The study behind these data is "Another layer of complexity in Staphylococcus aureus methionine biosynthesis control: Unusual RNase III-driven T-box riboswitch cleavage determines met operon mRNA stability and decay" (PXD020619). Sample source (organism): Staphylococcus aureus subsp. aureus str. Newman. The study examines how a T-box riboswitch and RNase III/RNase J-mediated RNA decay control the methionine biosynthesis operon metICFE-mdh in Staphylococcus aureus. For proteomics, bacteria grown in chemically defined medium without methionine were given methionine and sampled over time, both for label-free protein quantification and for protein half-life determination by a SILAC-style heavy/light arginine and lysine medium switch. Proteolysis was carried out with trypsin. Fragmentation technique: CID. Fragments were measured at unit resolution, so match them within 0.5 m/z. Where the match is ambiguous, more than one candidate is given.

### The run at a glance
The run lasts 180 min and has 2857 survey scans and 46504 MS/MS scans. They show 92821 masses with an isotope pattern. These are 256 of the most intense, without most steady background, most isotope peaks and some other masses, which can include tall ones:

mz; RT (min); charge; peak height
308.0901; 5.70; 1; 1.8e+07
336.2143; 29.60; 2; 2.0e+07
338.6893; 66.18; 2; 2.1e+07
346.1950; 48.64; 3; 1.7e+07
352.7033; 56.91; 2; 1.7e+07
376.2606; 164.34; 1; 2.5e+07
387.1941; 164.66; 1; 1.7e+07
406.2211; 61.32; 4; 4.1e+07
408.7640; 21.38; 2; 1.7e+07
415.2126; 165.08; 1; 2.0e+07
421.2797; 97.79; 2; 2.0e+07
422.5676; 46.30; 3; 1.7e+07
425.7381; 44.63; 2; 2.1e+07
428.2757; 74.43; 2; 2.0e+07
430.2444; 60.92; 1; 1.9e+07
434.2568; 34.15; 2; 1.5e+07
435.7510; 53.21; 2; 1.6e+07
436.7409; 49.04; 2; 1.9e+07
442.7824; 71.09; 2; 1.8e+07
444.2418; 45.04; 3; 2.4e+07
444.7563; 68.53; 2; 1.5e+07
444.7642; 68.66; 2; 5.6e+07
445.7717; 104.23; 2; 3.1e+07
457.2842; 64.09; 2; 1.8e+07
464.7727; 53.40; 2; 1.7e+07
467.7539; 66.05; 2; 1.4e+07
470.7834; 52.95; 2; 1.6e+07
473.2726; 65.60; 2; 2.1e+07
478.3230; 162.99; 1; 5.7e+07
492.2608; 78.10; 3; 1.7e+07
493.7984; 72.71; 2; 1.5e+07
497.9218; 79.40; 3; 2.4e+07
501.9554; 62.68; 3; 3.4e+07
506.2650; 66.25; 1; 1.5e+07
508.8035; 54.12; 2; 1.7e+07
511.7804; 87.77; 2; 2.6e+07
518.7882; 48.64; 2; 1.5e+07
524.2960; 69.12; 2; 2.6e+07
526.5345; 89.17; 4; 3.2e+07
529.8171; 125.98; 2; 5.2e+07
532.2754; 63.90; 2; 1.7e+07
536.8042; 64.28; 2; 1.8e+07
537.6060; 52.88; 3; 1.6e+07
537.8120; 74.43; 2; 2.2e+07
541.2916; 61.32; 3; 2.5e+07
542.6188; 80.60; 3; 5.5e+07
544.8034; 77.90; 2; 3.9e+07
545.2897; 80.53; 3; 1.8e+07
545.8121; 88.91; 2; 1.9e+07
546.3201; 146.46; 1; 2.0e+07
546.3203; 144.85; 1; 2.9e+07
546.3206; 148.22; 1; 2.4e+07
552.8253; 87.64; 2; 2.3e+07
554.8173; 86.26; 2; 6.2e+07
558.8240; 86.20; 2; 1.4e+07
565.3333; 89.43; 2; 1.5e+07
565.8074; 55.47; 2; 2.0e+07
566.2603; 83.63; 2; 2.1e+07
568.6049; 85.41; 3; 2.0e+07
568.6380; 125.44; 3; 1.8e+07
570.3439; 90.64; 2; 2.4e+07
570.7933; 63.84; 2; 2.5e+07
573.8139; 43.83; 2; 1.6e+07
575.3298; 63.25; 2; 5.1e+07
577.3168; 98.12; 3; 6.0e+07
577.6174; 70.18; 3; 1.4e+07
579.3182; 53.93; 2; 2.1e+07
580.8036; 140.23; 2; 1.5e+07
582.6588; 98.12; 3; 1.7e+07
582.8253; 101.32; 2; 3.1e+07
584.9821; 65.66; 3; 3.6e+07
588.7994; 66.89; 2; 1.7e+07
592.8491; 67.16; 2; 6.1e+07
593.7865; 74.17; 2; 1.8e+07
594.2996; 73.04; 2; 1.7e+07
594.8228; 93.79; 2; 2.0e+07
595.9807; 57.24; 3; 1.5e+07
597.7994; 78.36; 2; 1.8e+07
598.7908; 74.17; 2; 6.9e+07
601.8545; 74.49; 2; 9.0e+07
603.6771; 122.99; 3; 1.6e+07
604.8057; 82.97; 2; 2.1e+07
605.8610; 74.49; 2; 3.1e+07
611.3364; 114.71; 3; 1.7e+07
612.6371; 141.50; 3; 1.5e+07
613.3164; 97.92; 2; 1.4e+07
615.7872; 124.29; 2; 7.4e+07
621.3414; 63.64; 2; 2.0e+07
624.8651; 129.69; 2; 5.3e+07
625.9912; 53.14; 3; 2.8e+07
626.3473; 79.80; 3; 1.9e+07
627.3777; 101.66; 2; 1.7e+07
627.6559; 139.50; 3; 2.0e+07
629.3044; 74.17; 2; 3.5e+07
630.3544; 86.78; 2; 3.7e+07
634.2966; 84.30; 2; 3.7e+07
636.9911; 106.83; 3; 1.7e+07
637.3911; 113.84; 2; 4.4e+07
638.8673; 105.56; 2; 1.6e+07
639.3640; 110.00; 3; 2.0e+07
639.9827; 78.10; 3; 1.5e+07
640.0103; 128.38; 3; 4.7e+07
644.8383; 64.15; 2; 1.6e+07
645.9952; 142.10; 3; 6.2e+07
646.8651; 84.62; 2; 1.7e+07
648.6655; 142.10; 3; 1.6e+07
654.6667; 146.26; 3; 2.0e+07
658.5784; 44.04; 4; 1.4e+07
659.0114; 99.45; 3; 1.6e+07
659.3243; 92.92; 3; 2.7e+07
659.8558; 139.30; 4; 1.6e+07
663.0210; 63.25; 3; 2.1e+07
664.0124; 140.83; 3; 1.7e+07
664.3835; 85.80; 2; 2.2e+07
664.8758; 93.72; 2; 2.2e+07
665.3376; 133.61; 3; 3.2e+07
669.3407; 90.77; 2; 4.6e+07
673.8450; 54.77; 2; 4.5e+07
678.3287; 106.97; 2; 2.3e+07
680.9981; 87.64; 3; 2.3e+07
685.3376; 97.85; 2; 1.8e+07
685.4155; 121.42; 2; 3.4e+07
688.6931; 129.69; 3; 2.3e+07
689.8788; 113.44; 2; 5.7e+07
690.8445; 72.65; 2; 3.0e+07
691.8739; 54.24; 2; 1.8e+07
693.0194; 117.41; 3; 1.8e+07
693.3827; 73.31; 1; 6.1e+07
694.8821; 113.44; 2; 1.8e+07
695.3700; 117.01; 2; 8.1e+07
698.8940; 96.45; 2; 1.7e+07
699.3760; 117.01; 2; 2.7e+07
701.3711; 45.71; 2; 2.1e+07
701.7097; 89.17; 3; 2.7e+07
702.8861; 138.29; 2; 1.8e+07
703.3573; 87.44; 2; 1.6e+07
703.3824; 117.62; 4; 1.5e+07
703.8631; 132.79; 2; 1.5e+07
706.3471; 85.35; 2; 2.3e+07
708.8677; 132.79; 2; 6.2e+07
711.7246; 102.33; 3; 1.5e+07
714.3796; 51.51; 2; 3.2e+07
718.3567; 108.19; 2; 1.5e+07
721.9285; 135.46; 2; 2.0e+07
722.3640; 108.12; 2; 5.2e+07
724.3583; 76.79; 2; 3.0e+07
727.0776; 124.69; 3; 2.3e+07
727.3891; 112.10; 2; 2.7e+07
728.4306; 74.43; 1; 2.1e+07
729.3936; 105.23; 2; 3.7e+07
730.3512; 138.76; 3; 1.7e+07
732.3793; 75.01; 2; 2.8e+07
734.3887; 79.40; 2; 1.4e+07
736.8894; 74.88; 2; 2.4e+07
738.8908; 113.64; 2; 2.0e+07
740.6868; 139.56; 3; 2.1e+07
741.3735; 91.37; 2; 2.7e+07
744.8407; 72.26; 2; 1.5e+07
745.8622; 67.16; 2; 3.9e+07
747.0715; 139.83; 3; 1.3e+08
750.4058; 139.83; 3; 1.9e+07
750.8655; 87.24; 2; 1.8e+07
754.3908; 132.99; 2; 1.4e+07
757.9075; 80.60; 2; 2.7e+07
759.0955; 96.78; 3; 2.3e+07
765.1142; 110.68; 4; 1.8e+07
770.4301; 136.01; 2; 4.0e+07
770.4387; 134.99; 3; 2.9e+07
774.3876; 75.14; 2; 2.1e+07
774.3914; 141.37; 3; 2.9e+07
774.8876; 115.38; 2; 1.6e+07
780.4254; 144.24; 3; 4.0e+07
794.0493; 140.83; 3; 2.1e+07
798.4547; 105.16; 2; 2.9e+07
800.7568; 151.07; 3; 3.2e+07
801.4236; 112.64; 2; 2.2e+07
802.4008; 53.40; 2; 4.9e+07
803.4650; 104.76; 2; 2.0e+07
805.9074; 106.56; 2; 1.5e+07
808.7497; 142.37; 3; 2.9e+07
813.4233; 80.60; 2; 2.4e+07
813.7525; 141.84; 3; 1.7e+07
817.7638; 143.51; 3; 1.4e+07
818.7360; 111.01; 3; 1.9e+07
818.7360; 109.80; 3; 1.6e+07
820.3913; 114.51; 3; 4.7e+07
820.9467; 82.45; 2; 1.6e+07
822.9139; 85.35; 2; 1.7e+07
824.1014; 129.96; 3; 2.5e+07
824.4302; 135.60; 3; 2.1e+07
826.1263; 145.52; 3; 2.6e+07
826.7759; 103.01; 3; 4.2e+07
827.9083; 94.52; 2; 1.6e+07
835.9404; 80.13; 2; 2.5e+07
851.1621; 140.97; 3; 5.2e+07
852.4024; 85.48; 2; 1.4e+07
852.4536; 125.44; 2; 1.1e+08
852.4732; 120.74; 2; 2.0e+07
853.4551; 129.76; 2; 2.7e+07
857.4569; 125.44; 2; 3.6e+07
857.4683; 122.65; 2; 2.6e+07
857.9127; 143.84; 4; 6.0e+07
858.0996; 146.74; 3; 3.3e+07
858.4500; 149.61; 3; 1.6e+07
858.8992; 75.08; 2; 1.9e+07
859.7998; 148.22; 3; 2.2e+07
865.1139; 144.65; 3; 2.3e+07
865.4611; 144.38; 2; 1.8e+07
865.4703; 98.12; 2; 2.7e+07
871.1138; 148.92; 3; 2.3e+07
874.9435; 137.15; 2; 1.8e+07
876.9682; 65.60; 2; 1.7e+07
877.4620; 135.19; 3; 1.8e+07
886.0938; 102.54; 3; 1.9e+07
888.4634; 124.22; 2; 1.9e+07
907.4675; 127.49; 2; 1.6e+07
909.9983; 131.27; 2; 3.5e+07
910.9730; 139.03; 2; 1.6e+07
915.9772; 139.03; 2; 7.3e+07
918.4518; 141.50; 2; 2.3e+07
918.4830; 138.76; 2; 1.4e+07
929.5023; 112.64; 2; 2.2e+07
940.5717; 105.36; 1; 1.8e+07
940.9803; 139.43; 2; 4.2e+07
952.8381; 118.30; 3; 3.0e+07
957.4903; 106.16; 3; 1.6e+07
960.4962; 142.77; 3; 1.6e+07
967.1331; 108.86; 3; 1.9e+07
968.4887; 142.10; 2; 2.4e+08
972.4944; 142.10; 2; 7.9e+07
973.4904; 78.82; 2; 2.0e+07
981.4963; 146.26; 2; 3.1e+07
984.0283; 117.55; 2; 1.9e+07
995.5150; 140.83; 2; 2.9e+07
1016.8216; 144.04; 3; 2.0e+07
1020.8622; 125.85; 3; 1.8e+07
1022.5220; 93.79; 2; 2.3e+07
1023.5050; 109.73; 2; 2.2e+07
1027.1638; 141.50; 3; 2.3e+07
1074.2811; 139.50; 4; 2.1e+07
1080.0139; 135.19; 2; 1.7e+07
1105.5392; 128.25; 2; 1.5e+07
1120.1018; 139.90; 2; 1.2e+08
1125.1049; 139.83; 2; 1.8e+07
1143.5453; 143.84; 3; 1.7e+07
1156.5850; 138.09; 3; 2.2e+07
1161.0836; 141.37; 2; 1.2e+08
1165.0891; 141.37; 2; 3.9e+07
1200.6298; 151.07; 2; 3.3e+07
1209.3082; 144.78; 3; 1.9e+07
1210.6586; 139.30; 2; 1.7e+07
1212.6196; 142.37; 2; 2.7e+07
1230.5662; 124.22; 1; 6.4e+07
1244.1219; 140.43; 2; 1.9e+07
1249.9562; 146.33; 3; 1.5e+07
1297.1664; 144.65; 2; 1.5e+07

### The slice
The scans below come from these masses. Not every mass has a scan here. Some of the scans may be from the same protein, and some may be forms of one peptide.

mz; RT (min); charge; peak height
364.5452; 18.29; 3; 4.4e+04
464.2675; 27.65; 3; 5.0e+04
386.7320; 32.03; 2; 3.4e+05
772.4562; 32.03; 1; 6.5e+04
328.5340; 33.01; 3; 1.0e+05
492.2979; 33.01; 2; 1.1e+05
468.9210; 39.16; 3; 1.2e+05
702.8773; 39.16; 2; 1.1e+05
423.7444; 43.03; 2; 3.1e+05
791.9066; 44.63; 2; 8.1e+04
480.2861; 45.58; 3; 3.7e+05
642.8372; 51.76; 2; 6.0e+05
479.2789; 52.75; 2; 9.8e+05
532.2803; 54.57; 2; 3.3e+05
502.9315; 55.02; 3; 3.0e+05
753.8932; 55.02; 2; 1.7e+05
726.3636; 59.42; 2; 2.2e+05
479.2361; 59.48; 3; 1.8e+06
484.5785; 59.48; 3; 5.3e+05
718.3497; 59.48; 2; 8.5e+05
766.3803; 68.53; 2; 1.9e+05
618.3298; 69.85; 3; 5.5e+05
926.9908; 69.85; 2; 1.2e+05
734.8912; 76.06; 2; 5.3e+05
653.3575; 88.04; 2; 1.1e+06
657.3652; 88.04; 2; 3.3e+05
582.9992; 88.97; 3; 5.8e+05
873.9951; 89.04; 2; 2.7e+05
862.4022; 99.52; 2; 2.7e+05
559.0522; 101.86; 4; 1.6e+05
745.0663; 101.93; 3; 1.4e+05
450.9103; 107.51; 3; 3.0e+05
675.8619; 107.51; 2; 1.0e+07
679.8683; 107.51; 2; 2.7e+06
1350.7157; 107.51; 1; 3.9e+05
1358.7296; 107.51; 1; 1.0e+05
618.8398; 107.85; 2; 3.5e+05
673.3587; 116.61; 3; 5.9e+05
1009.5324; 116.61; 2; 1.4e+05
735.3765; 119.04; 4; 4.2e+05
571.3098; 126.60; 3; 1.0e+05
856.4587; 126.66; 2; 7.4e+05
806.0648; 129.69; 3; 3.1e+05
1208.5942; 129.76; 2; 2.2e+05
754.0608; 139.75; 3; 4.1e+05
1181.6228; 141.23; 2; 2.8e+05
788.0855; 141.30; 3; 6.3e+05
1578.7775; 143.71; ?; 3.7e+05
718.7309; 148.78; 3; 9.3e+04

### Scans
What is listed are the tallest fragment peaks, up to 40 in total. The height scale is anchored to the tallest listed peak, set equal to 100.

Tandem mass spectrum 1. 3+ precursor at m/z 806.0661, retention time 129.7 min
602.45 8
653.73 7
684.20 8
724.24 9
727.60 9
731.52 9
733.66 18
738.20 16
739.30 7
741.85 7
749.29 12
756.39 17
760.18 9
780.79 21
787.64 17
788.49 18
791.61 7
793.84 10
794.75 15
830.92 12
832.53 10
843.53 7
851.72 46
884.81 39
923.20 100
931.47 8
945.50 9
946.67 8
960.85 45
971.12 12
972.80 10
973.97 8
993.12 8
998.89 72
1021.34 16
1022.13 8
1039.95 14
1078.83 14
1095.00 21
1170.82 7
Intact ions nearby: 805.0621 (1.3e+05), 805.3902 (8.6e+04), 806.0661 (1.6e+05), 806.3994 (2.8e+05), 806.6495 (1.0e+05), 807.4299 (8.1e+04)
Peak annotations: 756.39 (b7) | 787.64 (y14^2+) | 1078.83 (b20^2+) | 830.92 (y15^2+) | 832.53 (y7) | 972.80 (b18^2+) | 727.60 (b14-H2O^2+) | 731.52 (y6) | 945.50 (y8) | 602.45 (y5) | 653.73 (y11^2+)
Top candidate: LSPEEAESPGITMEITEELVNK
Probability correct: 90%
From: NADH-dependent flavin oxidoreductase (NWMN_0826, A0A0H3KBS1)

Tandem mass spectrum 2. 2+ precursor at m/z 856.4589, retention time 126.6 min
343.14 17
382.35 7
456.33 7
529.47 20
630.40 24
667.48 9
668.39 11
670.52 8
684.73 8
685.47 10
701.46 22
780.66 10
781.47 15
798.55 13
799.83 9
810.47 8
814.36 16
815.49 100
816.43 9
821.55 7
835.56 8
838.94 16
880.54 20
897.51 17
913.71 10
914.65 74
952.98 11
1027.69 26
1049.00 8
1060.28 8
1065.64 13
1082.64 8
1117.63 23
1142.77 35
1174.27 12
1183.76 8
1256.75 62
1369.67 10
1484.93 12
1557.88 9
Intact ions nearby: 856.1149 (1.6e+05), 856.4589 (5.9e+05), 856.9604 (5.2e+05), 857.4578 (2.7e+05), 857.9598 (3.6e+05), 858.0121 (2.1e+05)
Peak annotations: 815.49 (y7) | 914.65 (y8) | 1256.75 (y11) | 1142.77 (y10) | 1027.69 (y9) | 630.40 (y5) | 701.46 (y6) | 529.47 (y4) | 880.54 (b8-NH3) | 897.51 (b8) | 343.14 (b3) | 781.47 (b7-NH3) | 798.55 (b7) | 1065.64 (b10-NH3) | 1484.93 (y13) | 668.39 (b6-NH3) | 685.47 (b6) | 1369.67 (y12) | 1557.88 (b14) | 816.43 (y7 isotope) | 667.48 (b6-H2O) | 1082.64 (b10) | 1183.76 (b11) | 382.35 (y3) | 456.33 (b4)
Top candidate: INDINDLVNATFQVK(+8.01)
Probability correct: 99%
From: HTH-type transcriptional regulator SarR (sarR, Q7A2M3)

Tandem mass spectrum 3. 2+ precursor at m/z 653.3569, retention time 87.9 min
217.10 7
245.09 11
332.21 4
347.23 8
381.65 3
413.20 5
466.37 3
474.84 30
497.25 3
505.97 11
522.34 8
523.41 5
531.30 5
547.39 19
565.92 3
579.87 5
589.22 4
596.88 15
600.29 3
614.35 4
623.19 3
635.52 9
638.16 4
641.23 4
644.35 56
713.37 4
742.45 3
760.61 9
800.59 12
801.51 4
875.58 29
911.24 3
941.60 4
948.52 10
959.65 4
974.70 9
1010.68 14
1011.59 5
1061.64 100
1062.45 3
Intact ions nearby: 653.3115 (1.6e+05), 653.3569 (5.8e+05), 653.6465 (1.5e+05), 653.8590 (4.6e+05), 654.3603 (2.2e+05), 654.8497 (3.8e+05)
Peak annotations: 1061.64 (y10) | 644.35 (prec-H2O^2+) | 875.58 (y8) | 547.39 (y5) | 596.88 (y11^2+) | 245.09 (b2) | 974.70 (y9) | 760.61 (y7) | 522.34 (y10-H2O^2+) | 347.23 (y3) | 531.30 (y10^2+) | 413.20 (b4-H2O) | 941.60 (b9-H2O) | 959.65 (b9) | 332.21 (b3) | 1062.45 (y10 isotope)
Top candidate: IMSVDNVSILSK
Probability correct: 99%
From: Capsular polysaccharide type 5 biosynthesis protein cap5A (cap5A, P95695)

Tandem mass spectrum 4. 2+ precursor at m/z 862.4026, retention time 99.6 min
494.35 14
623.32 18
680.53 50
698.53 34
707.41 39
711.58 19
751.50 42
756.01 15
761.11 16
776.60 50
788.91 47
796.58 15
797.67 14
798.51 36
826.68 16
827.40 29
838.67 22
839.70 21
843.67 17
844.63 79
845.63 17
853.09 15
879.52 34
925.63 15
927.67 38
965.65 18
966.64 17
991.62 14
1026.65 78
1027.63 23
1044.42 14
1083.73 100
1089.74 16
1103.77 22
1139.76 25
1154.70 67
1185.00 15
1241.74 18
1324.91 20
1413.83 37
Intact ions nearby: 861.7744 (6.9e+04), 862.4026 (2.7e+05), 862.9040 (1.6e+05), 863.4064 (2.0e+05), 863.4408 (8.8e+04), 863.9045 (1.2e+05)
Peak annotations: 1083.73 (y10) | 1026.65 (y9) | 1154.70 (y11) | 680.53 (y6) | 788.91 (y15^2+) | 751.50 (y7) | 707.41 (y14^2+) | 1413.83 (y14) | 879.52 (y8) | 698.53 (b7) | 827.40 (b8-H2O) | 1027.63 (y9 isotope) | 623.32 (b6-H2O) | 1241.74 (y12) | 1044.42 (b10) | 494.35 (y4)
Top candidate: FYN(+0.98)GSAGFQAGEFTVK
Probability correct: 95%
From: Uncharacterized protein (NWMN_0272, A0A0H3K6Q0)

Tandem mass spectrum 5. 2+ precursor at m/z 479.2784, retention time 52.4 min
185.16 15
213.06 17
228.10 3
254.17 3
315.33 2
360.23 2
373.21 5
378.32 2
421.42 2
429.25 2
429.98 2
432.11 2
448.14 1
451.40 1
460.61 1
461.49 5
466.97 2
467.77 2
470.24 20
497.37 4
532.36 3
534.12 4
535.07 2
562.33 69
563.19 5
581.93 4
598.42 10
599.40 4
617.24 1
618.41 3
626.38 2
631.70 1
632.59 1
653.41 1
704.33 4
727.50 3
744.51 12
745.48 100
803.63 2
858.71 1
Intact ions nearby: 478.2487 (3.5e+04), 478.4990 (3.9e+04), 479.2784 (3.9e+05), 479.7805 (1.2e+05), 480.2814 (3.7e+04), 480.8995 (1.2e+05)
Peak annotations: 745.48 (y6) | 470.24 (prec-H2O^2+) | 213.06 (b2) | 185.16 (a2) | 598.42 (y5) | 373.21 (y6^2+) | 461.49 (b4) | 599.40 (y5 isotope) | 497.37 (y4) | 704.33 (b6) | 727.50 (y6-H2O) | 254.17 (y2) | 360.23 (b3)
Top candidate: VIFTQDVK(+8.01)
Probability correct: 99%
From: Large ribosomal subunit protein bL9 (rplI, A6QD54)

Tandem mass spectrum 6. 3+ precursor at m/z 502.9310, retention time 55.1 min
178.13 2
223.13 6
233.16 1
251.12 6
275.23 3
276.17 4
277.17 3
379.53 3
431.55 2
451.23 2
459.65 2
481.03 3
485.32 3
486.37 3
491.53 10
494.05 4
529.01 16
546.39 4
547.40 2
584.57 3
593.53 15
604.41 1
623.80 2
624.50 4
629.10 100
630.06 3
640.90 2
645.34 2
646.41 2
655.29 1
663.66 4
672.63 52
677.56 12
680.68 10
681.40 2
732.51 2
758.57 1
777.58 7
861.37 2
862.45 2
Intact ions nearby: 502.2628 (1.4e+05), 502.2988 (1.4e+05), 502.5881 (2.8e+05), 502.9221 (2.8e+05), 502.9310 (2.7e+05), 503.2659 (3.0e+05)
Peak annotations: 629.10 (y12^2+) | 672.63 (y13^2+) | 529.01 (y10^2+) | 593.53 (y11^2+) | 680.68 (b13^2+) | 491.53 (y4 or y9-H2O^2+) | 223.13 (a2) | 251.12 (b2) | 275.23 (y2) | 451.23 (b4) | 604.41 (y5)
Top candidate: YSAEGPQGLLTDKK
Probability correct: 99%
From: FMN-dependent NADH:quinone oxidoreductase (azoR, Q99X11)

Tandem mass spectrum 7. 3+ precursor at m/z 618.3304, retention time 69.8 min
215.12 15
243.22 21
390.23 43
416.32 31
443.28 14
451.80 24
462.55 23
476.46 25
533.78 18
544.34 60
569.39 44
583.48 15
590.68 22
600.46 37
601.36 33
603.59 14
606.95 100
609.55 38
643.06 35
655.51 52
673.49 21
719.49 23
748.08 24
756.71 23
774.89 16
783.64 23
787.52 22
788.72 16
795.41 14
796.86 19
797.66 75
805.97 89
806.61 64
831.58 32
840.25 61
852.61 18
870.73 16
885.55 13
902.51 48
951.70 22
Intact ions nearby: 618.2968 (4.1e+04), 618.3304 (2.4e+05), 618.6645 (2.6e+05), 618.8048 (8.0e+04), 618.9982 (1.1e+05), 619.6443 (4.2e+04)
Peak annotations: 805.97 (y14^2+) | 840.25 (b15^2+) | 544.34 (y4) | 655.51 (b12^2+) | 902.51 (y7) | 569.39 (b5) | 643.06 (y11^2+) | 416.32 (y3) | 476.46 (b9^2+) | 451.80 (y7^2+) | 756.71 (y13^2+) | 783.64 (b14^2+) | 719.49 (b13^2+) | 951.70 (b9) | 787.52 (y6) | 590.68 (b11^2+) | 243.22 (b2) | 673.49 (y5) | 533.78 (b10^2+) | 852.61 (b8) | 870.73 (y15^2+) | 215.12 (a2) | 795.41 (b7) | 885.55 (y7-NH3)
Top candidate: LEVKVPEGVDNEQQIR
Probability correct: 99%
From: Chaperone protein DnaJ (dnaJ, A6QHC2)

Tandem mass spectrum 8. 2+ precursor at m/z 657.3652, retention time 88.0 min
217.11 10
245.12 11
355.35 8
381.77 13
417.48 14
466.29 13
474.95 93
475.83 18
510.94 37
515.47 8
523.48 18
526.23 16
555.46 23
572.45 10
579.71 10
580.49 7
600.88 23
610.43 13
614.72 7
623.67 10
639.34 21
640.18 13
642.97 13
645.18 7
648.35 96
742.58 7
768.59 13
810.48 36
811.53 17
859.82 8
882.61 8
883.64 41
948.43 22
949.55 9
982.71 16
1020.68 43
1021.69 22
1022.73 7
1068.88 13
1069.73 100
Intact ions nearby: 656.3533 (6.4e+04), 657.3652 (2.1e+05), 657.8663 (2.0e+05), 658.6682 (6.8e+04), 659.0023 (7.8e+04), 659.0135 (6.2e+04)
Relative to scan 3, the neutral mass is about 8.02 Da heavier. Recurring here: that scan's b2. Shifted by that mass: that scan's y3 to 355.35, y5 to 555.46, y7 to 768.59, y8 to 883.64, y9 to 982.71.
Peak annotations: 1069.73 (y10) | 648.35 (prec-H2O^2+) | 883.64 (y8) | 600.88 (y11^2+) | 555.46 (y5) | 982.71 (y9) | 768.59 (y7) | 245.12 (b2) | 217.11 (a2) | 355.35 (y3) | 742.58 (b7-NH3)
Top candidate: IMSVDNVSILSK(+8.01)
Probability correct: 99%
From: Capsular polysaccharide type 5 biosynthesis protein cap5A (cap5A, P95695)

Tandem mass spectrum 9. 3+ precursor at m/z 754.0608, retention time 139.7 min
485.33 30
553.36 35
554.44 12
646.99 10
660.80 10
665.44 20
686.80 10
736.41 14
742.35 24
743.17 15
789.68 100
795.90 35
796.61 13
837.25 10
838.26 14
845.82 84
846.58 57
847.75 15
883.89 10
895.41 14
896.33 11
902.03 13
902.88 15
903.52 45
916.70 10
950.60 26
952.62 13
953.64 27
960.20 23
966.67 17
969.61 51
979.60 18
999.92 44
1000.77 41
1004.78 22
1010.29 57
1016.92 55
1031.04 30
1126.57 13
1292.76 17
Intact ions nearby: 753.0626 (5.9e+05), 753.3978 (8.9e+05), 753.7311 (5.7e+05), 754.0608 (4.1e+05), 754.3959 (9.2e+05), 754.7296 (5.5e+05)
Peak annotations: 789.68 (y13^2+) | 845.82 (y14^2+) | 1010.29 (y17^2+) | 665.44 (b6-H2O) | 979.60 (b17^2+) | 895.41 (y15^2+) | 952.62 (y16^2+) | 1126.57 (y9)
Top candidate: QIDNVIPQLIMEMTTETKR
Probability correct: 90%
From: Inositol monophosphatase family protein (NWMN_2212, A0A0H3KA34)

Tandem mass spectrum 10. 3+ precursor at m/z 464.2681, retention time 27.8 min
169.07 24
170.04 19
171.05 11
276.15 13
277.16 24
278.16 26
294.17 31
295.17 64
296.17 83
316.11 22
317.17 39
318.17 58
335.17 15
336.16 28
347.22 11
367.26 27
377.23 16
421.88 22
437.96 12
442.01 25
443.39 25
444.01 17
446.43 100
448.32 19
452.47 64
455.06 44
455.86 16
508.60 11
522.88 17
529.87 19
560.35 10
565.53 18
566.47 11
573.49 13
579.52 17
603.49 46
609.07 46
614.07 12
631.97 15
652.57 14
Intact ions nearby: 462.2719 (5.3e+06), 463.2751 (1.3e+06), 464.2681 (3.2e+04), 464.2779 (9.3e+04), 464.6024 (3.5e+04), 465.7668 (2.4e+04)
Peak annotations: 609.07 (y10^2+) | 579.52 (b10^2+) | 522.88 (b9^2+) | 652.57 (y11^2+) | 573.49 (y5) | 276.15 (b3) | 347.22 (y3) | 560.35 (b5)
Top candidate: SSTRKEELLISK
Probability correct: 99%
From: Transcription termination factor Rho (rho, A0A0H3KHZ8)

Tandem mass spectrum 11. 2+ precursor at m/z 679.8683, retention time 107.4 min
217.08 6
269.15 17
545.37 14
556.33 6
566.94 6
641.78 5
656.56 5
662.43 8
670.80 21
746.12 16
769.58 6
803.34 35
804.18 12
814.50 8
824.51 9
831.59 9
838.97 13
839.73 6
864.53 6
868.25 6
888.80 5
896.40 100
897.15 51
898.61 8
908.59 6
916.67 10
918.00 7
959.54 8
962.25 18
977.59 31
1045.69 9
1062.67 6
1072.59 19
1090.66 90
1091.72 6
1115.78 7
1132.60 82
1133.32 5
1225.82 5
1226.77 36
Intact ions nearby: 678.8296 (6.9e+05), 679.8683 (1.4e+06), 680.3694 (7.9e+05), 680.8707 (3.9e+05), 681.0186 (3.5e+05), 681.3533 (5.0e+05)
Peak annotations: 1090.66 (b9) | 1132.60 (y9) | 1226.77 (b10) | 803.34 (y6) | 977.59 (b8) | 670.80 (prec-H2O^2+) | 1072.59 (b9-H2O) | 269.15 (y2) | 545.37 (y4) | 804.18 (y6 isotope) | 916.67 (y7) | 1045.69 (y8) | 898.61 (y7-H2O) | 959.54 (b8-H2O) | 814.50 (b7) | 556.33 (b5) | 566.94 (y9^2+) | 1062.67 (a9) | 1091.72 (b9 isotope) | 656.56 (y5-H2O)
Top candidate: LISELEEYIK(+8.01)N
Probability correct: 99%
From: HTH-type transcriptional regulator SarR (sarR, Q7A2M3)

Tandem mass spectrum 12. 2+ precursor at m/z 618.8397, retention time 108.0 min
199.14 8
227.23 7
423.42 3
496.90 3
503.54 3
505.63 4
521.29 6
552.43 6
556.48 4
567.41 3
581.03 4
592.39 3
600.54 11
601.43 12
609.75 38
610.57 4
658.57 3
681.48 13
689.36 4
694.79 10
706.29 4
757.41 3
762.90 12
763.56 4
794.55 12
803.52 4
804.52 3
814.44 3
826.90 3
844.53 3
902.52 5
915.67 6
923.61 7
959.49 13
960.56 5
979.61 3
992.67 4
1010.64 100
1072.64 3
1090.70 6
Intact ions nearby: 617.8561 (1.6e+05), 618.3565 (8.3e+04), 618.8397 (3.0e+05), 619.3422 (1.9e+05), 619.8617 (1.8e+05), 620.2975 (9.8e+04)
Compared with scan 11, the neutral mass is about 122.06 Da lighter. Shared peaks include scan 11's b5, b7 and b9. Moved by the same mass: scan 11's y4 to 423.42 (y3 here), y6 to 681.48 (y5 here), y7 to 794.55 (y6 here), y8 to 923.61 (y7 here), y9 to 1010.64 (y8 here).
Peak annotations: 1010.64 (y8) | 609.75 (prec-H2O^2+) | 681.48 (y5) | 959.49 (b8-H2O) | 794.55 (y6) | 923.61 (y7) | 227.23 (b2) | 552.43 (y4) | 1090.70 (b9) | 960.56 (b8-H2O isotope) | 992.67 (y8-H2O) | 556.48 (b5) | 423.42 (y3) | 814.44 (b7) | 1072.64 (b9-H2O)
Top candidate: LISELEEYIK
Probability correct: 99%
From: HTH-type transcriptional regulator SarR (sarR, Q7A2M3)

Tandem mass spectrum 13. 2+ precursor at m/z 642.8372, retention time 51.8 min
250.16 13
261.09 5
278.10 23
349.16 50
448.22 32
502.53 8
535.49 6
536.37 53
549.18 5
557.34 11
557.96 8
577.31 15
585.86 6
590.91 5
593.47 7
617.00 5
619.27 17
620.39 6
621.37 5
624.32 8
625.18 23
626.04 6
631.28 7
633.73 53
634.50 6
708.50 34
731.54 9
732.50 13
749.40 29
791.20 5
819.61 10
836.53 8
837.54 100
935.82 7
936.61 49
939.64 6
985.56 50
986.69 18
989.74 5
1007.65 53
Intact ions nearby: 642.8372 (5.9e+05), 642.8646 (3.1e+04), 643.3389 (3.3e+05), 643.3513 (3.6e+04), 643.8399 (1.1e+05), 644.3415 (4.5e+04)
Peak annotations: 837.54 (y8) | 536.37 (y5) | 633.73 (prec-H2O^2+) | 1007.65 (y10) | 349.16 (b3) | 936.61 (y9) | 708.50 (y7) | 448.22 (b4) | 749.40 (b7) | 278.10 (b2) | 577.31 (b5) | 732.50 (b7-NH3) | 250.16 (a2) | 631.28 (b6-NH3) | 585.86 (y11^2+) | 549.18 (a5) | 261.09 (b2-NH3) | 989.74 (y10-H2O)
Top candidate: NYAVEATPGNLK(+8.01)
Probability correct: 99%
From: Large ribosomal subunit protein bL9 (rplI, A6QD54)

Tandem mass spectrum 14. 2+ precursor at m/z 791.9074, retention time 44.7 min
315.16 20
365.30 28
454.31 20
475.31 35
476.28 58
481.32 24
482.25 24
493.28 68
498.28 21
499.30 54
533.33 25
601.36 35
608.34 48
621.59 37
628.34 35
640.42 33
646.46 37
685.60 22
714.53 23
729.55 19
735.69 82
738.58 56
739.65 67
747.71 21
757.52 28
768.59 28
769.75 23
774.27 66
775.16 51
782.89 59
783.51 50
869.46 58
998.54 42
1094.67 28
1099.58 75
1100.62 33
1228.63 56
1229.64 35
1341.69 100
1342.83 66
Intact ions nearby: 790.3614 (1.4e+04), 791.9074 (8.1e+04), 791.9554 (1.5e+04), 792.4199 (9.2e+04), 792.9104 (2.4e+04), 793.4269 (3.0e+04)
Peak annotations: 1341.69 (y11) | 735.69 (y12^2+) | 1099.58 (y9) | 1342.83 (y11 isotope) | 782.89 (prec-H2O^2+) | 869.46 (y7) | 1228.63 (y10) | 998.54 (y8) | 1229.64 (y10 isotope) | 640.42 (y5) | 1100.62 (y9 isotope) | 768.59 (y6) | 714.53 (b6)
Top candidate: IKLETETQNYSTR
Probability correct: 99%
From: Transcription termination factor Rho (rho, A0A0H3KHZ8)

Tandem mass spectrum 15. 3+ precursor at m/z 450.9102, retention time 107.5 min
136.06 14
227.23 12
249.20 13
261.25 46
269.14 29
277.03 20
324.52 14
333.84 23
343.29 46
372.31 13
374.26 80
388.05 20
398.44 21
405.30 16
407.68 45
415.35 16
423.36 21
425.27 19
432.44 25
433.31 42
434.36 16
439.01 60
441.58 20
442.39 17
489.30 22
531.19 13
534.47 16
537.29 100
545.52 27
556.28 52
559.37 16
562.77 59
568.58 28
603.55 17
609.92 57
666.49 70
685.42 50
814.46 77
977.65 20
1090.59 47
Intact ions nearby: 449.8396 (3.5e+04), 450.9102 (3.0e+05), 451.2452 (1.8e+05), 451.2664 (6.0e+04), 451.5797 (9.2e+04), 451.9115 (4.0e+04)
Compared with scan 11, the neutral mass is about 8.01 Da lighter. The peaks in common include that scan's b5, b7, b8 and b9. Moved by the same mass, divided by the ion's charge: that scan's y2 to 261.25, y4 to 537.29, y9^2+ to 562.77.
Peak annotations: 537.29 (y4) | 374.26 (y3) | 814.46 (b7) | 666.49 (y5) | 562.77 (y9^2+) | 609.92 (b10^2+) | 556.28 (b5) | 685.42 (b6) | 1090.59 (b9) | 343.29 (b6^2+) | 261.25 (y2) | 407.68 (b7^2+) | 269.14 (y4^2+) | 333.84 (y5^2+) | 489.30 (b8^2+) | 398.44 (y6^2+) | 977.65 (b8) | 425.27 (b4-H2O) | 136.06 (Y immonium) | 227.23 (b2)
Top candidate: LISELEEYIKN
Probability correct: 99%
From: HTH-type transcriptional regulator SarR (sarR, Q7A2M3)

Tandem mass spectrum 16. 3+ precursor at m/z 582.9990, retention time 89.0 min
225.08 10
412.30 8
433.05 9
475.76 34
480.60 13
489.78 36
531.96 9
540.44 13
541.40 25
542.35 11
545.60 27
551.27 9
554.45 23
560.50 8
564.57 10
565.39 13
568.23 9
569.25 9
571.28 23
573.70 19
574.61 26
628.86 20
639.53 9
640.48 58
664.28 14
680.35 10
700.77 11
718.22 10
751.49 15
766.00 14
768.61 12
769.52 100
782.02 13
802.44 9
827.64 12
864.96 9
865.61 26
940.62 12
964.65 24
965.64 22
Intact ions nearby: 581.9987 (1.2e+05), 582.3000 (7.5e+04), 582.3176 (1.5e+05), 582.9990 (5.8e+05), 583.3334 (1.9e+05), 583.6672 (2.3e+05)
Peak annotations: 769.52 (y7) | 640.48 (y6) | 489.78 (b9^2+) | 545.60 (b10-H2O^2+) | 865.61 (b8) | 541.40 (y5) | 554.45 (b10^2+) | 751.49 (b7) | 782.02 (y14^2+) | 718.22 (b13^2+) | 551.27 (b5) | 412.30 (y4)
Top candidate: ALK(+8.01)ETLSNIEVEVSAK(+8.01)
Probability correct: 99%
From: Large ribosomal subunit protein bL9 (rplI, A6QD54)

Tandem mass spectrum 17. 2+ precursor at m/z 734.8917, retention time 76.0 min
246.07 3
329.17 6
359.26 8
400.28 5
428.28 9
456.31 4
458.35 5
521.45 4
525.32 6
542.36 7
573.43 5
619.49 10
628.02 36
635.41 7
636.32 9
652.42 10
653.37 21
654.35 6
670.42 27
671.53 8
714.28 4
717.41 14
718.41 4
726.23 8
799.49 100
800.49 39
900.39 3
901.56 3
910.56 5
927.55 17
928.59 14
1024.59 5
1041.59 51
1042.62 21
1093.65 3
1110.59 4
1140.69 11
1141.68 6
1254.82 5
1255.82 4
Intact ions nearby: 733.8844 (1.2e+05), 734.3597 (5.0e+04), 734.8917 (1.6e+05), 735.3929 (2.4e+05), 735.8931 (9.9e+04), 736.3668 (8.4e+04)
Peak annotations: 799.49 (y7) | 1041.59 (y9) | 800.49 (y7 isotope) | 628.02 (y11^2+) | 670.42 (b6) | 1042.62 (y9 isotope) | 653.37 (b6-NH3) | 927.55 (y8) | 1140.69 (y10) | 652.42 (b6-H2O) | 428.28 (b4) | 726.23 (prec-H2O^2+) | 359.26 (y3) | 671.53 (b6 isotope) | 542.36 (b5) | 525.32 (b5-NH3) | 1141.68 (y10 isotope) | 329.17 (b3) | 654.35 (b6-NH3 isotope) | 458.35 (y4) | 573.43 (y5) | 1254.82 (y11) | 1024.59 (y9-NH3) | 910.56 (y8-NH3) | 1255.82 (y11 isotope) | 1110.59 (b10) | 521.45 (y9^2+) | 246.07 (y2) | 1093.65 (b10-NH3)
Top candidate: TLNVNQPEDVLAR
Probability correct: 99%
From: Dihydroxy-acid dehydratase (ilvD, A6QIQ0)

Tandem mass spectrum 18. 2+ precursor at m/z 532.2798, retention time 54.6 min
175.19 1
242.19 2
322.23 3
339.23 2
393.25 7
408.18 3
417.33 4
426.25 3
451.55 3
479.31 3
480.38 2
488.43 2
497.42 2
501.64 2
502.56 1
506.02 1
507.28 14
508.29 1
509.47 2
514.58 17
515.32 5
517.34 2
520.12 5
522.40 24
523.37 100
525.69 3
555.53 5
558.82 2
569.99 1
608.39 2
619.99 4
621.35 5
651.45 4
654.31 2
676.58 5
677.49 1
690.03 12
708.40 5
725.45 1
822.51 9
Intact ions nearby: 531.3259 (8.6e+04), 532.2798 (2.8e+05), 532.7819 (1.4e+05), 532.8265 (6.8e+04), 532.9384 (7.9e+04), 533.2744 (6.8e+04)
Peak annotations: 523.37 (prec-H2O^2+) | 522.40 (y4) | 822.51 (y7) | 393.25 (y3) | 621.35 (y5) | 708.40 (y6) | 426.25 (b4-NH3) | 322.23 (y2) | 654.31 (b6-NH3) | 339.23 (b3-NH3) | 175.19 (y1)
Top candidate: QLNSVEAFR
Probability correct: 99%
From: Thioredoxin domain-containing protein (NWMN_2435, A0A0H3KF56)

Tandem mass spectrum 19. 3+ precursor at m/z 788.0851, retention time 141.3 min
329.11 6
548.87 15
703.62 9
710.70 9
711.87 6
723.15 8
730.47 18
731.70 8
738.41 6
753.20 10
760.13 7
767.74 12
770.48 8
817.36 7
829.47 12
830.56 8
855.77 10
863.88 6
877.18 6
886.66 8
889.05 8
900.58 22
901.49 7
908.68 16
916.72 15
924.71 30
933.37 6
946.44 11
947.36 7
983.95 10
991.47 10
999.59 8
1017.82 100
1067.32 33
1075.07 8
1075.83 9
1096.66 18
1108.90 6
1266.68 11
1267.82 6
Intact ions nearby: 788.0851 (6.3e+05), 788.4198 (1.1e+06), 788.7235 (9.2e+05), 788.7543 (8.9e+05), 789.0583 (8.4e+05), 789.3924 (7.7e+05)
Peak annotations: 1017.82 (y17^2+) | 1067.32 (y18^2+) | 924.71 (y16^2+) | 900.58 (y8) | 730.47 (y6) | 1096.66 (y10) | 548.87 (y10^2+) | 767.74 (b13^2+ or y13^2+) | 829.47 (y7) | 1266.68 (b10) | 991.47 (b8) | 889.05 (y15^2+) | 723.15 (b12-H2O^2+) | 830.56 (y7 isotope) | 999.59 (y9) | 901.49 (y8 isotope) | 1108.90 (b19^2+) | 1267.82 (b10 isotope) | 329.11 (b3)
Top candidate: NDVWANQYKFPVAVIEEVLK
Probability correct: 99%
From: NADH-dependent flavin oxidoreductase (NWMN_0826, A0A0H3KBS1)

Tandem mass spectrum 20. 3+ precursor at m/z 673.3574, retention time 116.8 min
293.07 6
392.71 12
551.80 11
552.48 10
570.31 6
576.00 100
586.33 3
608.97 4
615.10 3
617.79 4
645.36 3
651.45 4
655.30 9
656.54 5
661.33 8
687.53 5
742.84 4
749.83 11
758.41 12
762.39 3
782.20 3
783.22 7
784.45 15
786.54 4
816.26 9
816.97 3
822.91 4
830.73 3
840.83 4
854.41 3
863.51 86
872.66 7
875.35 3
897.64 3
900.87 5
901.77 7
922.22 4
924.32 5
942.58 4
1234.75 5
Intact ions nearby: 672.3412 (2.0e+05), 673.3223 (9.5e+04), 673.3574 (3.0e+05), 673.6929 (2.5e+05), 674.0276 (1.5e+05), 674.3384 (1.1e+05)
Peak annotations: 576.00 (y15^3+) | 863.51 (y15^2+) | 784.45 (y7) | 392.71 (y7^2+) | 758.41 (y13^2+) | 749.83 (y13-H2O^2+ or y13-NH3^2+) | 552.48 (b9-H2O^2+) | 293.07 (b2) | 1234.75 (b10) | 687.53 (y6) | 617.79 (b10^2+) | 608.97 (b10-H2O^2+) | 897.64 (y8)
Top candidate: YEPLFDKVELPNGVELR
Probability correct: 90%
From: NADH-dependent flavin oxidoreductase (NWMN_0826, A0A0H3KBS1)

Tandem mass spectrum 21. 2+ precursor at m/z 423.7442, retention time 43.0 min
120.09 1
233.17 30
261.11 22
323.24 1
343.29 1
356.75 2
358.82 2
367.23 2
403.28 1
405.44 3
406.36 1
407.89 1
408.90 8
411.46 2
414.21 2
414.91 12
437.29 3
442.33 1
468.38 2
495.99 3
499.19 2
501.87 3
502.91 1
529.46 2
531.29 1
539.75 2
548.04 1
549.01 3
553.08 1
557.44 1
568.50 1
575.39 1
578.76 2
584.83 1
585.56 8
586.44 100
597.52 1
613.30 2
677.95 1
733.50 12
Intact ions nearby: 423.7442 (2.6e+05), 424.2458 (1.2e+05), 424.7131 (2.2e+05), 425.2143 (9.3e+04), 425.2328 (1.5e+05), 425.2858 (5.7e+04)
Peak annotations: 586.44 (y6) | 233.17 (a2) | 261.11 (b2) | 414.91 (prec-H2O^2+) | 733.50 (y7) | 405.44 (b4) | 367.23 (y7^2+) | 529.46 (y5) | 406.36 (b4 isotope)
Top candidate: LFGSVSTK(+8.01)
Probability correct: 99%
From: Large ribosomal subunit protein bL9 (rplI, A6QD54)

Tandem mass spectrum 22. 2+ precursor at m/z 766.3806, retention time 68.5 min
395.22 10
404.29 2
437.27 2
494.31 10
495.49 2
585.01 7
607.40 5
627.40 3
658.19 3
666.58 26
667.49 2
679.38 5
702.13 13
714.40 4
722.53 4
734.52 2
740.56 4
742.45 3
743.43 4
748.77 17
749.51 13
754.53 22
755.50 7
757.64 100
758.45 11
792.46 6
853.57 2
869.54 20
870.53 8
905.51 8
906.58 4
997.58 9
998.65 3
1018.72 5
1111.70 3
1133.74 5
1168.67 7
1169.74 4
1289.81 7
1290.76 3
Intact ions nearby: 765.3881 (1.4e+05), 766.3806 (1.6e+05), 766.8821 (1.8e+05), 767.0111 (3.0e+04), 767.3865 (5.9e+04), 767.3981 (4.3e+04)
Peak annotations: 757.64 (prec-H2O^2+) | 666.58 (y11^2+) | 754.53 (y6) | 869.54 (y7) | 702.13 (y12^2+) | 395.22 (y3) | 494.31 (y4) | 997.58 (y8) | 870.53 (y7 isotope) | 1168.67 (y10) | 755.50 (y6 isotope) | 585.01 (y10^2+) | 607.40 (y5) | 1169.74 (y10 isotope) | 1111.70 (y9) | 998.65 (y8 isotope) | 495.49 (y4 isotope)
Top candidate: EAYGNKDFIVGYR
Probability correct: 99%
From: NADH-dependent flavin oxidoreductase (NWMN_0826, A0A0H3KBS1)

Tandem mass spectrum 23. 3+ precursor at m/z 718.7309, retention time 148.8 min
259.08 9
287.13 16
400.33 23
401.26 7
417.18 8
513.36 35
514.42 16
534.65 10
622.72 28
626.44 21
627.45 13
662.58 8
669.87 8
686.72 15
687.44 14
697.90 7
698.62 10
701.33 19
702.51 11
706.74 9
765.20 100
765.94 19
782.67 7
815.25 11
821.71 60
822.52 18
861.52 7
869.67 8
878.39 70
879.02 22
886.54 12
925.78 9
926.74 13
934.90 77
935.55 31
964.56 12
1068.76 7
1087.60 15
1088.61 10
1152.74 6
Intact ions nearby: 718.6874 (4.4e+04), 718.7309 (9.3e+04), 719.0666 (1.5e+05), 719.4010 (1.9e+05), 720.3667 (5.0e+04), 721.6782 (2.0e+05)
Peak annotations: 765.20 (y13^2+) | 934.90 (y16^2+) | 878.39 (y15^2+) | 821.71 (y14^2+) | 513.36 (b4) | 622.72 (y10^2+) | 400.33 (b3) | 626.44 (b5) | 514.42 (b4 isotope) | 287.13 (b2 or y2-NH3) | 686.72 (y11^2+) | 1087.60 (y9) | 534.65 (b9^2+) | 1088.61 (y9 isotope) | 925.78 (y16-H2O^2+ or b16^2+) | 259.08 (a2) | 869.67 (b15^2+) | 417.18 (y3) | 782.67 (b7) | 861.52 (y7) | 401.26 (b3 isotope)
Top candidate: (+26.02)-LFILLVGERPEEVTDLER
Probability correct: 90%
From: Transcription termination factor Rho (rho, A0A0H3KHZ8)

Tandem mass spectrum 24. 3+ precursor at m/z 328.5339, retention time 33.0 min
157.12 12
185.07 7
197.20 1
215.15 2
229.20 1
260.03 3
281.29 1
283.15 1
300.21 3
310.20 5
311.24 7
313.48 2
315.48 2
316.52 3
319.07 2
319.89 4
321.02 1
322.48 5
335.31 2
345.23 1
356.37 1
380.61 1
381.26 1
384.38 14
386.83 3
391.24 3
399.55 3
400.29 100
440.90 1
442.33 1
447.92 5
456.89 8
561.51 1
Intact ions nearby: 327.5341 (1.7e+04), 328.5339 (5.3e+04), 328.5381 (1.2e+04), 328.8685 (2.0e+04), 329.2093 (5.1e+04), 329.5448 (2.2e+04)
Peak annotations: 400.29 (y7^2+) | 157.12 (a2) | 456.89 (y8^2+) | 185.07 (b2)
Top candidate: AITHILTSK
Probability correct: 90%
From: RNA pseudouridylate synthase (NWMN_1742, A0A0H3K905)

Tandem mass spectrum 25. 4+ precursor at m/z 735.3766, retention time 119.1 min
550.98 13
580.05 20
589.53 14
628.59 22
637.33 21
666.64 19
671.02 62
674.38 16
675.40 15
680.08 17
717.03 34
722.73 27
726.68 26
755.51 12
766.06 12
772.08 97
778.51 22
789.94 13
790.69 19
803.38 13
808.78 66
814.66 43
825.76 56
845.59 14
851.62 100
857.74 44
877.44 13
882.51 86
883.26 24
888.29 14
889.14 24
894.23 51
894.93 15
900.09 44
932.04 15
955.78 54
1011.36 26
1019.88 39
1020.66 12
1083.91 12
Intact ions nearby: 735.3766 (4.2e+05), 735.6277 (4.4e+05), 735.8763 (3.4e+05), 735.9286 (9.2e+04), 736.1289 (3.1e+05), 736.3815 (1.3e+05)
Peak annotations: 772.08 (y19^3+) | 671.02 (y11^2+) | 825.76 (y14^2+) | 955.78 (y16^2+) | 900.09 (y22^3+) | 814.66 (y20^3+) | 1019.88 (y17^2+) | 845.59 (b21^3+) | 789.94 (y13^2+) | 1083.91 (y18^2+)
Top candidate: QIQQQFQQFLATHFPEHQLLAEEK
Probability correct: 99%
From: Inositol monophosphatase family protein (NWMN_2212, A0A0H3KA34)

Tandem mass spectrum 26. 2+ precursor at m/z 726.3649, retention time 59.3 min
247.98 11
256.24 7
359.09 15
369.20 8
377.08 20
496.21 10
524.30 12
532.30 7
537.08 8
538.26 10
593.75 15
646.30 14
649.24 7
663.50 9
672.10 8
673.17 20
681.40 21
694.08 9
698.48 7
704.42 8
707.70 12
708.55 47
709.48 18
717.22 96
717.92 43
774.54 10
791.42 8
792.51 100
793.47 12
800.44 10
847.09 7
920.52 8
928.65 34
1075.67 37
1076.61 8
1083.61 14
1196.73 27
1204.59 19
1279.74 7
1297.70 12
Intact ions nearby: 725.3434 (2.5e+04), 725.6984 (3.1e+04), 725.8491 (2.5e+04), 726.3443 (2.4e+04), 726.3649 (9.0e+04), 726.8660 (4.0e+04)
Peak annotations: 792.51 (y6) | 717.22 (prec-H2O^2+) | 1075.67 (y8) | 928.65 (y7) | 1196.73 (b9) | 377.08 (b3) | 1204.59 (y9) | 359.09 (b3-H2O) | 1083.61 (b8) | 646.30 (y10^2+) | 793.47 (y6 isotope) | 524.30 (b4) | 1297.70 (b10) | 247.98 (b2) | 538.26 (y8^2+) | 496.21 (a4) | 774.54 (y6-H2O) | 369.20 (y3) | 1076.61 (y8 isotope) | 920.52 (b7) | 532.30 (y4) | 256.24 (y2) | 1279.74 (b10-H2O)
Top candidate: C(+57.02)SEFK(+8.01)PYYLTK(+8.01)
Probability correct: 99%
From: HTH-type transcriptional regulator SarR (sarR, Q7A2M3)

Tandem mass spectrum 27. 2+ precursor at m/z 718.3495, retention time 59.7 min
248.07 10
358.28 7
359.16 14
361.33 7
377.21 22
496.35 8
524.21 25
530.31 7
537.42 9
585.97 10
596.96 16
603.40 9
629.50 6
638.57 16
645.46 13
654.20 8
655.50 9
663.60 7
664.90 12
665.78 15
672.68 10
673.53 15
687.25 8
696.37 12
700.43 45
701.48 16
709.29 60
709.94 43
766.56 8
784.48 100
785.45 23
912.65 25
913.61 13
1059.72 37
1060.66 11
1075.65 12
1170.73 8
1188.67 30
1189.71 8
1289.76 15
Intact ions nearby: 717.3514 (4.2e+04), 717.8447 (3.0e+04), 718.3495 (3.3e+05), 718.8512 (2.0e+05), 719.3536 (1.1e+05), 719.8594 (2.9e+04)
Against scan 26, the neutral mass is about 16.03 Da lighter. Shared peaks include scan 26's b2, b3 and b4. Shifted by that mass, divided by the ion's charge: that scan's y7 to 912.65, y8 to 1059.72, y8^2+ to 530.31, y10^2+ to 638.57.
Peak annotations: 784.48 (y6) | 709.29 (prec-H2O^2+) | 1059.72 (y8) | 1188.67 (y9 or b9) | 912.65 (y7) | 524.21 (b4) | 785.45 (y6 isotope) | 377.21 (b3) | 638.57 (y10^2+) | 1289.76 (b10) | 359.16 (b3-H2O) | 645.46 (b10^2+) | 913.61 (y7 isotope) | 1075.65 (b8) | 1060.66 (y8 isotope) | 248.07 (b2) | 585.97 (y9-H2O^2+ or b9-H2O^2+) | 766.56 (y6-H2O) | 496.35 (a4) | 1170.73 (y9-H2O or b9-H2O) | 687.25 (y5) | 530.31 (y8^2+) | 361.33 (y3) | 629.50 (y10-H2O^2+)
Top candidate: C(+57.02)SEFKPYYLTK
Probability correct: 99%
From: HTH-type transcriptional regulator SarR (sarR, Q7A2M3)

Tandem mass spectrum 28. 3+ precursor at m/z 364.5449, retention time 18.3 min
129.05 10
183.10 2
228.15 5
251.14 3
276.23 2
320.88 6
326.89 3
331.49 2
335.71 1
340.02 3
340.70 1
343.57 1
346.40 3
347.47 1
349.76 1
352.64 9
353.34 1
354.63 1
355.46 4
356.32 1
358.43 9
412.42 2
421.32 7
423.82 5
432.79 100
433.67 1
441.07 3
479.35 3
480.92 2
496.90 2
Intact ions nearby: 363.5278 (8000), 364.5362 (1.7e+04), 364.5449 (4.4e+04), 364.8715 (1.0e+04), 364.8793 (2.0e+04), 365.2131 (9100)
Peak annotations: 432.79 (y7^2+) | 358.43 (prec-H2O^3+) | 228.15 (b2)
Top candidate: VKPSETFKR
Probability correct: 95%
From: Chaperone protein DnaJ (dnaJ, A6QHC2)

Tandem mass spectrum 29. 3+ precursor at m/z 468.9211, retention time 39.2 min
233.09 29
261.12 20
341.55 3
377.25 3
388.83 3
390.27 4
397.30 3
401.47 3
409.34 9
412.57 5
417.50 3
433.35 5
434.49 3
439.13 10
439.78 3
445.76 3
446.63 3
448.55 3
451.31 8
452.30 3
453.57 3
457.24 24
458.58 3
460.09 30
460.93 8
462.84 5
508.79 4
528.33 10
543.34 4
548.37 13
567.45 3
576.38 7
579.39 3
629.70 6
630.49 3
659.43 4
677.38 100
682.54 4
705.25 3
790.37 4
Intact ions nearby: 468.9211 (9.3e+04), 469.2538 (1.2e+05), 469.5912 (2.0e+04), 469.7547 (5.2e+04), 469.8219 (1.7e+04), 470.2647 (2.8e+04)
Peak annotations: 677.38 (a6) | 548.37 (a5) | 439.13 (b8^2+) | 528.33 (y5) | 576.38 (b5) | 388.83 (b7^2+)
Top candidate: KNYAVEATPGNLK
Probability correct: 90%
From: Large ribosomal subunit protein bL9 (rplI, A6QD54)

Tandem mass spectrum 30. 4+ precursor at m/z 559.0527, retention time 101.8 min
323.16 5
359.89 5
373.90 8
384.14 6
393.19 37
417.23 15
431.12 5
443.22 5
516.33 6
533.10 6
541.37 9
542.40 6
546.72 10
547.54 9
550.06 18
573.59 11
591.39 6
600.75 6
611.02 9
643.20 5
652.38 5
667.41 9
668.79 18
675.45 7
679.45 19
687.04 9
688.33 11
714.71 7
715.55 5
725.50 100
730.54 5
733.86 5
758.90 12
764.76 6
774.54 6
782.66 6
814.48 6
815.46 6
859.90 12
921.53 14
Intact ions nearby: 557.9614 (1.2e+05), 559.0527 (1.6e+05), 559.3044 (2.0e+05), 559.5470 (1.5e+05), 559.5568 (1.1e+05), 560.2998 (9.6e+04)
Against scan 20, the neutral mass is about 215.13 Da heavier. Recurring here: that scan's y7^2+ and y13^2+. Moved by the same mass, divided by the ion's charge: that scan's b10^2+ to 725.50 (b12^2+ here).
Peak annotations: 725.50 (b12^2+) | 393.19 (y7^2+) | 668.79 (b11^2+) | 417.23 (y3) | 758.90 (y13^2+) | 859.90 (b15^2+) | 573.59 (b15^3+ or y5) | 687.04 (b18^3+ or y6) | 516.33 (y4) | 359.89 (b6^2+)
Top candidate: SKYEPLFDKVELPNGVELR
Probability correct: 90%
From: NADH-dependent flavin oxidoreductase (NWMN_0826, A0A0H3KBS1)

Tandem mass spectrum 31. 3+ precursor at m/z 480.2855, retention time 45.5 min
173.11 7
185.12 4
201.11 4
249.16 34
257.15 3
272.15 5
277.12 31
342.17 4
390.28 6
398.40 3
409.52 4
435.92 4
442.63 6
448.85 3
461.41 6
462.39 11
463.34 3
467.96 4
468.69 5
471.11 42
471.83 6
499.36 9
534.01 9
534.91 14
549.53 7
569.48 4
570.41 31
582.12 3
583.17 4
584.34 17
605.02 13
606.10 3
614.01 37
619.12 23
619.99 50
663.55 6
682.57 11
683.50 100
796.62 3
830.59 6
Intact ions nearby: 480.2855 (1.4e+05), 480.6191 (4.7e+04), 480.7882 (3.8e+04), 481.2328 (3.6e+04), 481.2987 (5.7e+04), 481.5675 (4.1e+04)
Peak annotations: 614.01 (y10^2+) | 584.34 (b10^2+) | 605.02 (y10-H2O^2+) | 549.53 (y9^2+) | 663.55 (y11^2+) | 272.15 (y2) | 569.48 (b5) | 342.17 (b3) | 435.92 (y7^2+) | 185.12 (a2) | 257.15 (y4^2+)
Top candidate: LVENIKNDLKPR
Probability correct: 95%
From: Dihydroxy-acid dehydratase (ilvD, A6QIQ0)

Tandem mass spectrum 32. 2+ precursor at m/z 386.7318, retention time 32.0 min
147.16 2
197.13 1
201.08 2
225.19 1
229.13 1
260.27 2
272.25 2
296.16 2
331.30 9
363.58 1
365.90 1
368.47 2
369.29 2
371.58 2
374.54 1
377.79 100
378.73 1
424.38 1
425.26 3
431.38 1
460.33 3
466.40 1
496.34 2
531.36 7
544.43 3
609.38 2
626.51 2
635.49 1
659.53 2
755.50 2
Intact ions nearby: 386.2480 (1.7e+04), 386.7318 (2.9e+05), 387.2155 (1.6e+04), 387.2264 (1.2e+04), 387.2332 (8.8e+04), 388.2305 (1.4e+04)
Peak annotations: 377.79 (prec-H2O^2+) | 331.30 (y3) | 531.36 (y5) | 425.26 (b4-NH3) | 460.33 (y4) | 496.34 (b5-NH3) | 296.16 (b3-NH3) | 260.27 (y2)
Top candidate: QIAEALK
Probability correct: 99%
From: Large ribosomal subunit protein bL9 (rplI, A6QD54)

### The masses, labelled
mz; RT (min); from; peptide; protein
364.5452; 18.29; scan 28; VKPSETFKR; dnaJ
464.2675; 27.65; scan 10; SSTRKEELLISK; rho
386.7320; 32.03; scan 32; QIAEALK; rplI
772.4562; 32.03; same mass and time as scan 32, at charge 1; QIAEALK; rplI
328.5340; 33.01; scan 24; AITHILTSK; RNA pseudouridylate synthase (A0A0H3K905)
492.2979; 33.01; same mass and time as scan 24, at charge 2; AITHILTSK; RNA pseudouridylate synthase (A0A0H3K905)
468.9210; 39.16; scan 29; KNYAVEATPGNLK; rplI
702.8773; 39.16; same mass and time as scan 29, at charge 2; KNYAVEATPGNLK; rplI
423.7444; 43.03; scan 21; LFGSVSTK(+8.01); rplI
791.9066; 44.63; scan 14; IKLETETQNYSTR; rho
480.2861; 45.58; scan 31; LVENIKNDLKPR; ilvD
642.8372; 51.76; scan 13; NYAVEATPGNLK(+8.01); rplI
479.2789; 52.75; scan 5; VIFTQDVK(+8.01); rplI
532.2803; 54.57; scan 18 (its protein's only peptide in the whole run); QLNSVEAFR; Thioredoxin domain-containing protein (A0A0H3KF56) (rests on one peptide)
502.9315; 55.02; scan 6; YSAEGPQGLLTDKK; azoR
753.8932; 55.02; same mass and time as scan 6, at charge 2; YSAEGPQGLLTDKK; azoR
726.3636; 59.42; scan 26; C(+57.02)SEFK(+8.01)PYYLTK(+8.01); sarR
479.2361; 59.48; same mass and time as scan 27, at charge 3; C(+57.02)SEFKPYYLTK; sarR
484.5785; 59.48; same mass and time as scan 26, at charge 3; C(+57.02)SEFK(+8.01)PYYLTK(+8.01); sarR
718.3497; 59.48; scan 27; C(+57.02)SEFKPYYLTK; sarR
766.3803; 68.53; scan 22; EAYGNKDFIVGYR; NADH-dependent flavin oxidoreductase (A0A0H3KBS1)
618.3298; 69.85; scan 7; LEVKVPEGVDNEQQIR; dnaJ
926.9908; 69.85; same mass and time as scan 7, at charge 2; LEVKVPEGVDNEQQIR; dnaJ
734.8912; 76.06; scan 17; TLNVNQPEDVLAR; ilvD
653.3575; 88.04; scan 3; IMSVDNVSILSK; cap5A
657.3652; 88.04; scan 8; IMSVDNVSILSK(+8.01); cap5A
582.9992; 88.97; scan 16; ALK(+8.01)ETLSNIEVEVSAK(+8.01); rplI
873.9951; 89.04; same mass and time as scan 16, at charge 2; ALK(+8.01)ETLSNIEVEVSAK(+8.01); rplI
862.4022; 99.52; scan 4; FYN(+0.98)GSAGFQAGEFTVK; Uncharacterized protein (A0A0H3K6Q0)
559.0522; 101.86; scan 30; SKYEPLFDKVELPNGVELR; NADH-dependent flavin oxidoreductase (A0A0H3KBS1)
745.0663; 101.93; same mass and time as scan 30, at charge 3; SKYEPLFDKVELPNGVELR; NADH-dependent flavin oxidoreductase (A0A0H3KBS1)
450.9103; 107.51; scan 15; LISELEEYIKN; sarR
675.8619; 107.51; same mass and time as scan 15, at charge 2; LISELEEYIKN; sarR
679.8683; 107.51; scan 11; LISELEEYIK(+8.01)N; sarR
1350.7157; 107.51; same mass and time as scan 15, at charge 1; LISELEEYIKN; sarR
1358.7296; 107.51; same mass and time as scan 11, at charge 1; LISELEEYIK(+8.01)N; sarR
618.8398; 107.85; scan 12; LISELEEYIK; sarR
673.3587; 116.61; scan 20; YEPLFDKVELPNGVELR; NADH-dependent flavin oxidoreductase (A0A0H3KBS1)
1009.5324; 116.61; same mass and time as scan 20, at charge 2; YEPLFDKVELPNGVELR; NADH-dependent flavin oxidoreductase (A0A0H3KBS1)
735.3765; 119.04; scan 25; QIQQQFQQFLATHFPEHQLLAEEK; Inositol monophosphatase family protein (A0A0H3KA34)
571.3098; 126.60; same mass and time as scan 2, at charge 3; INDINDLVNATFQVK(+8.01); sarR
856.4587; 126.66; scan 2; INDINDLVNATFQVK(+8.01); sarR
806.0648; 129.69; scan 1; LSPEEAESPGITMEITEELVNK; NADH-dependent flavin oxidoreductase (A0A0H3KBS1)
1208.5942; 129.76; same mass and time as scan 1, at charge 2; LSPEEAESPGITMEITEELVNK; NADH-dependent flavin oxidoreductase (A0A0H3KBS1)
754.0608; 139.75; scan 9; QIDNVIPQLIMEMTTETKR; Inositol monophosphatase family protein (A0A0H3KA34)
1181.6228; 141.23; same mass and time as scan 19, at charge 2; NDVWANQYKFPVAVIEEVLK; NADH-dependent flavin oxidoreductase (A0A0H3KBS1)
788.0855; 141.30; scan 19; NDVWANQYKFPVAVIEEVLK; NADH-dependent flavin oxidoreductase (A0A0H3KBS1)
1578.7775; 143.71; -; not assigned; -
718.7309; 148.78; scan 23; (+26.02)-LFILLVGERPEEVTDLER; rho

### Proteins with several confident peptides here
- Scans 1, 19, 20, 22 and 30: 5 peptides of NADH-dependent flavin oxidoreductase (NWMN_0826, A0A0H3KBS1). These scans cover residues 3-21, 193-212 and 215-249 of its 375 residues.
- Scans 2, 11, 12, 15, 26 and 27: 4 peptides of HTH-type transcriptional regulator SarR (sarR, Q7A2M3). These scans cover residues 4-18, 57-67 and 105-115 of its 115 residues.
- Scans 5, 13, 16, 21, 29 and 32: 6 peptides of Large ribosomal subunit protein bL9 (rplI, A6QD54). These scans cover residues 3-10, 33-45, 67-82 and 89-103 of its 148 residues.
- Scans 7 and 28: 2 peptides of Chaperone protein DnaJ (dnaJ, A6QHC2). These scans cover residues 221-236 and 259-267 of its 379 residues.
- Scans 9 and 25: 2 peptides of Inositol monophosphatase family protein (NWMN_2212, A0A0H3KA34). These scans cover residues 19-37 and 49-72 of its 265 residues.
- Scans 10, 14 and 23: 3 peptides of Transcription termination factor Rho (rho, A0A0H3KHZ8). These scans cover residues 156-168, 212-229 and 372-383 of its 438 residues.
- Scans 17 and 31: 2 peptides of Dihydroxy-acid dehydratase (ilvD, A6QIQ0). These scans cover residues 238-249 and 510-522 of its 562 residues.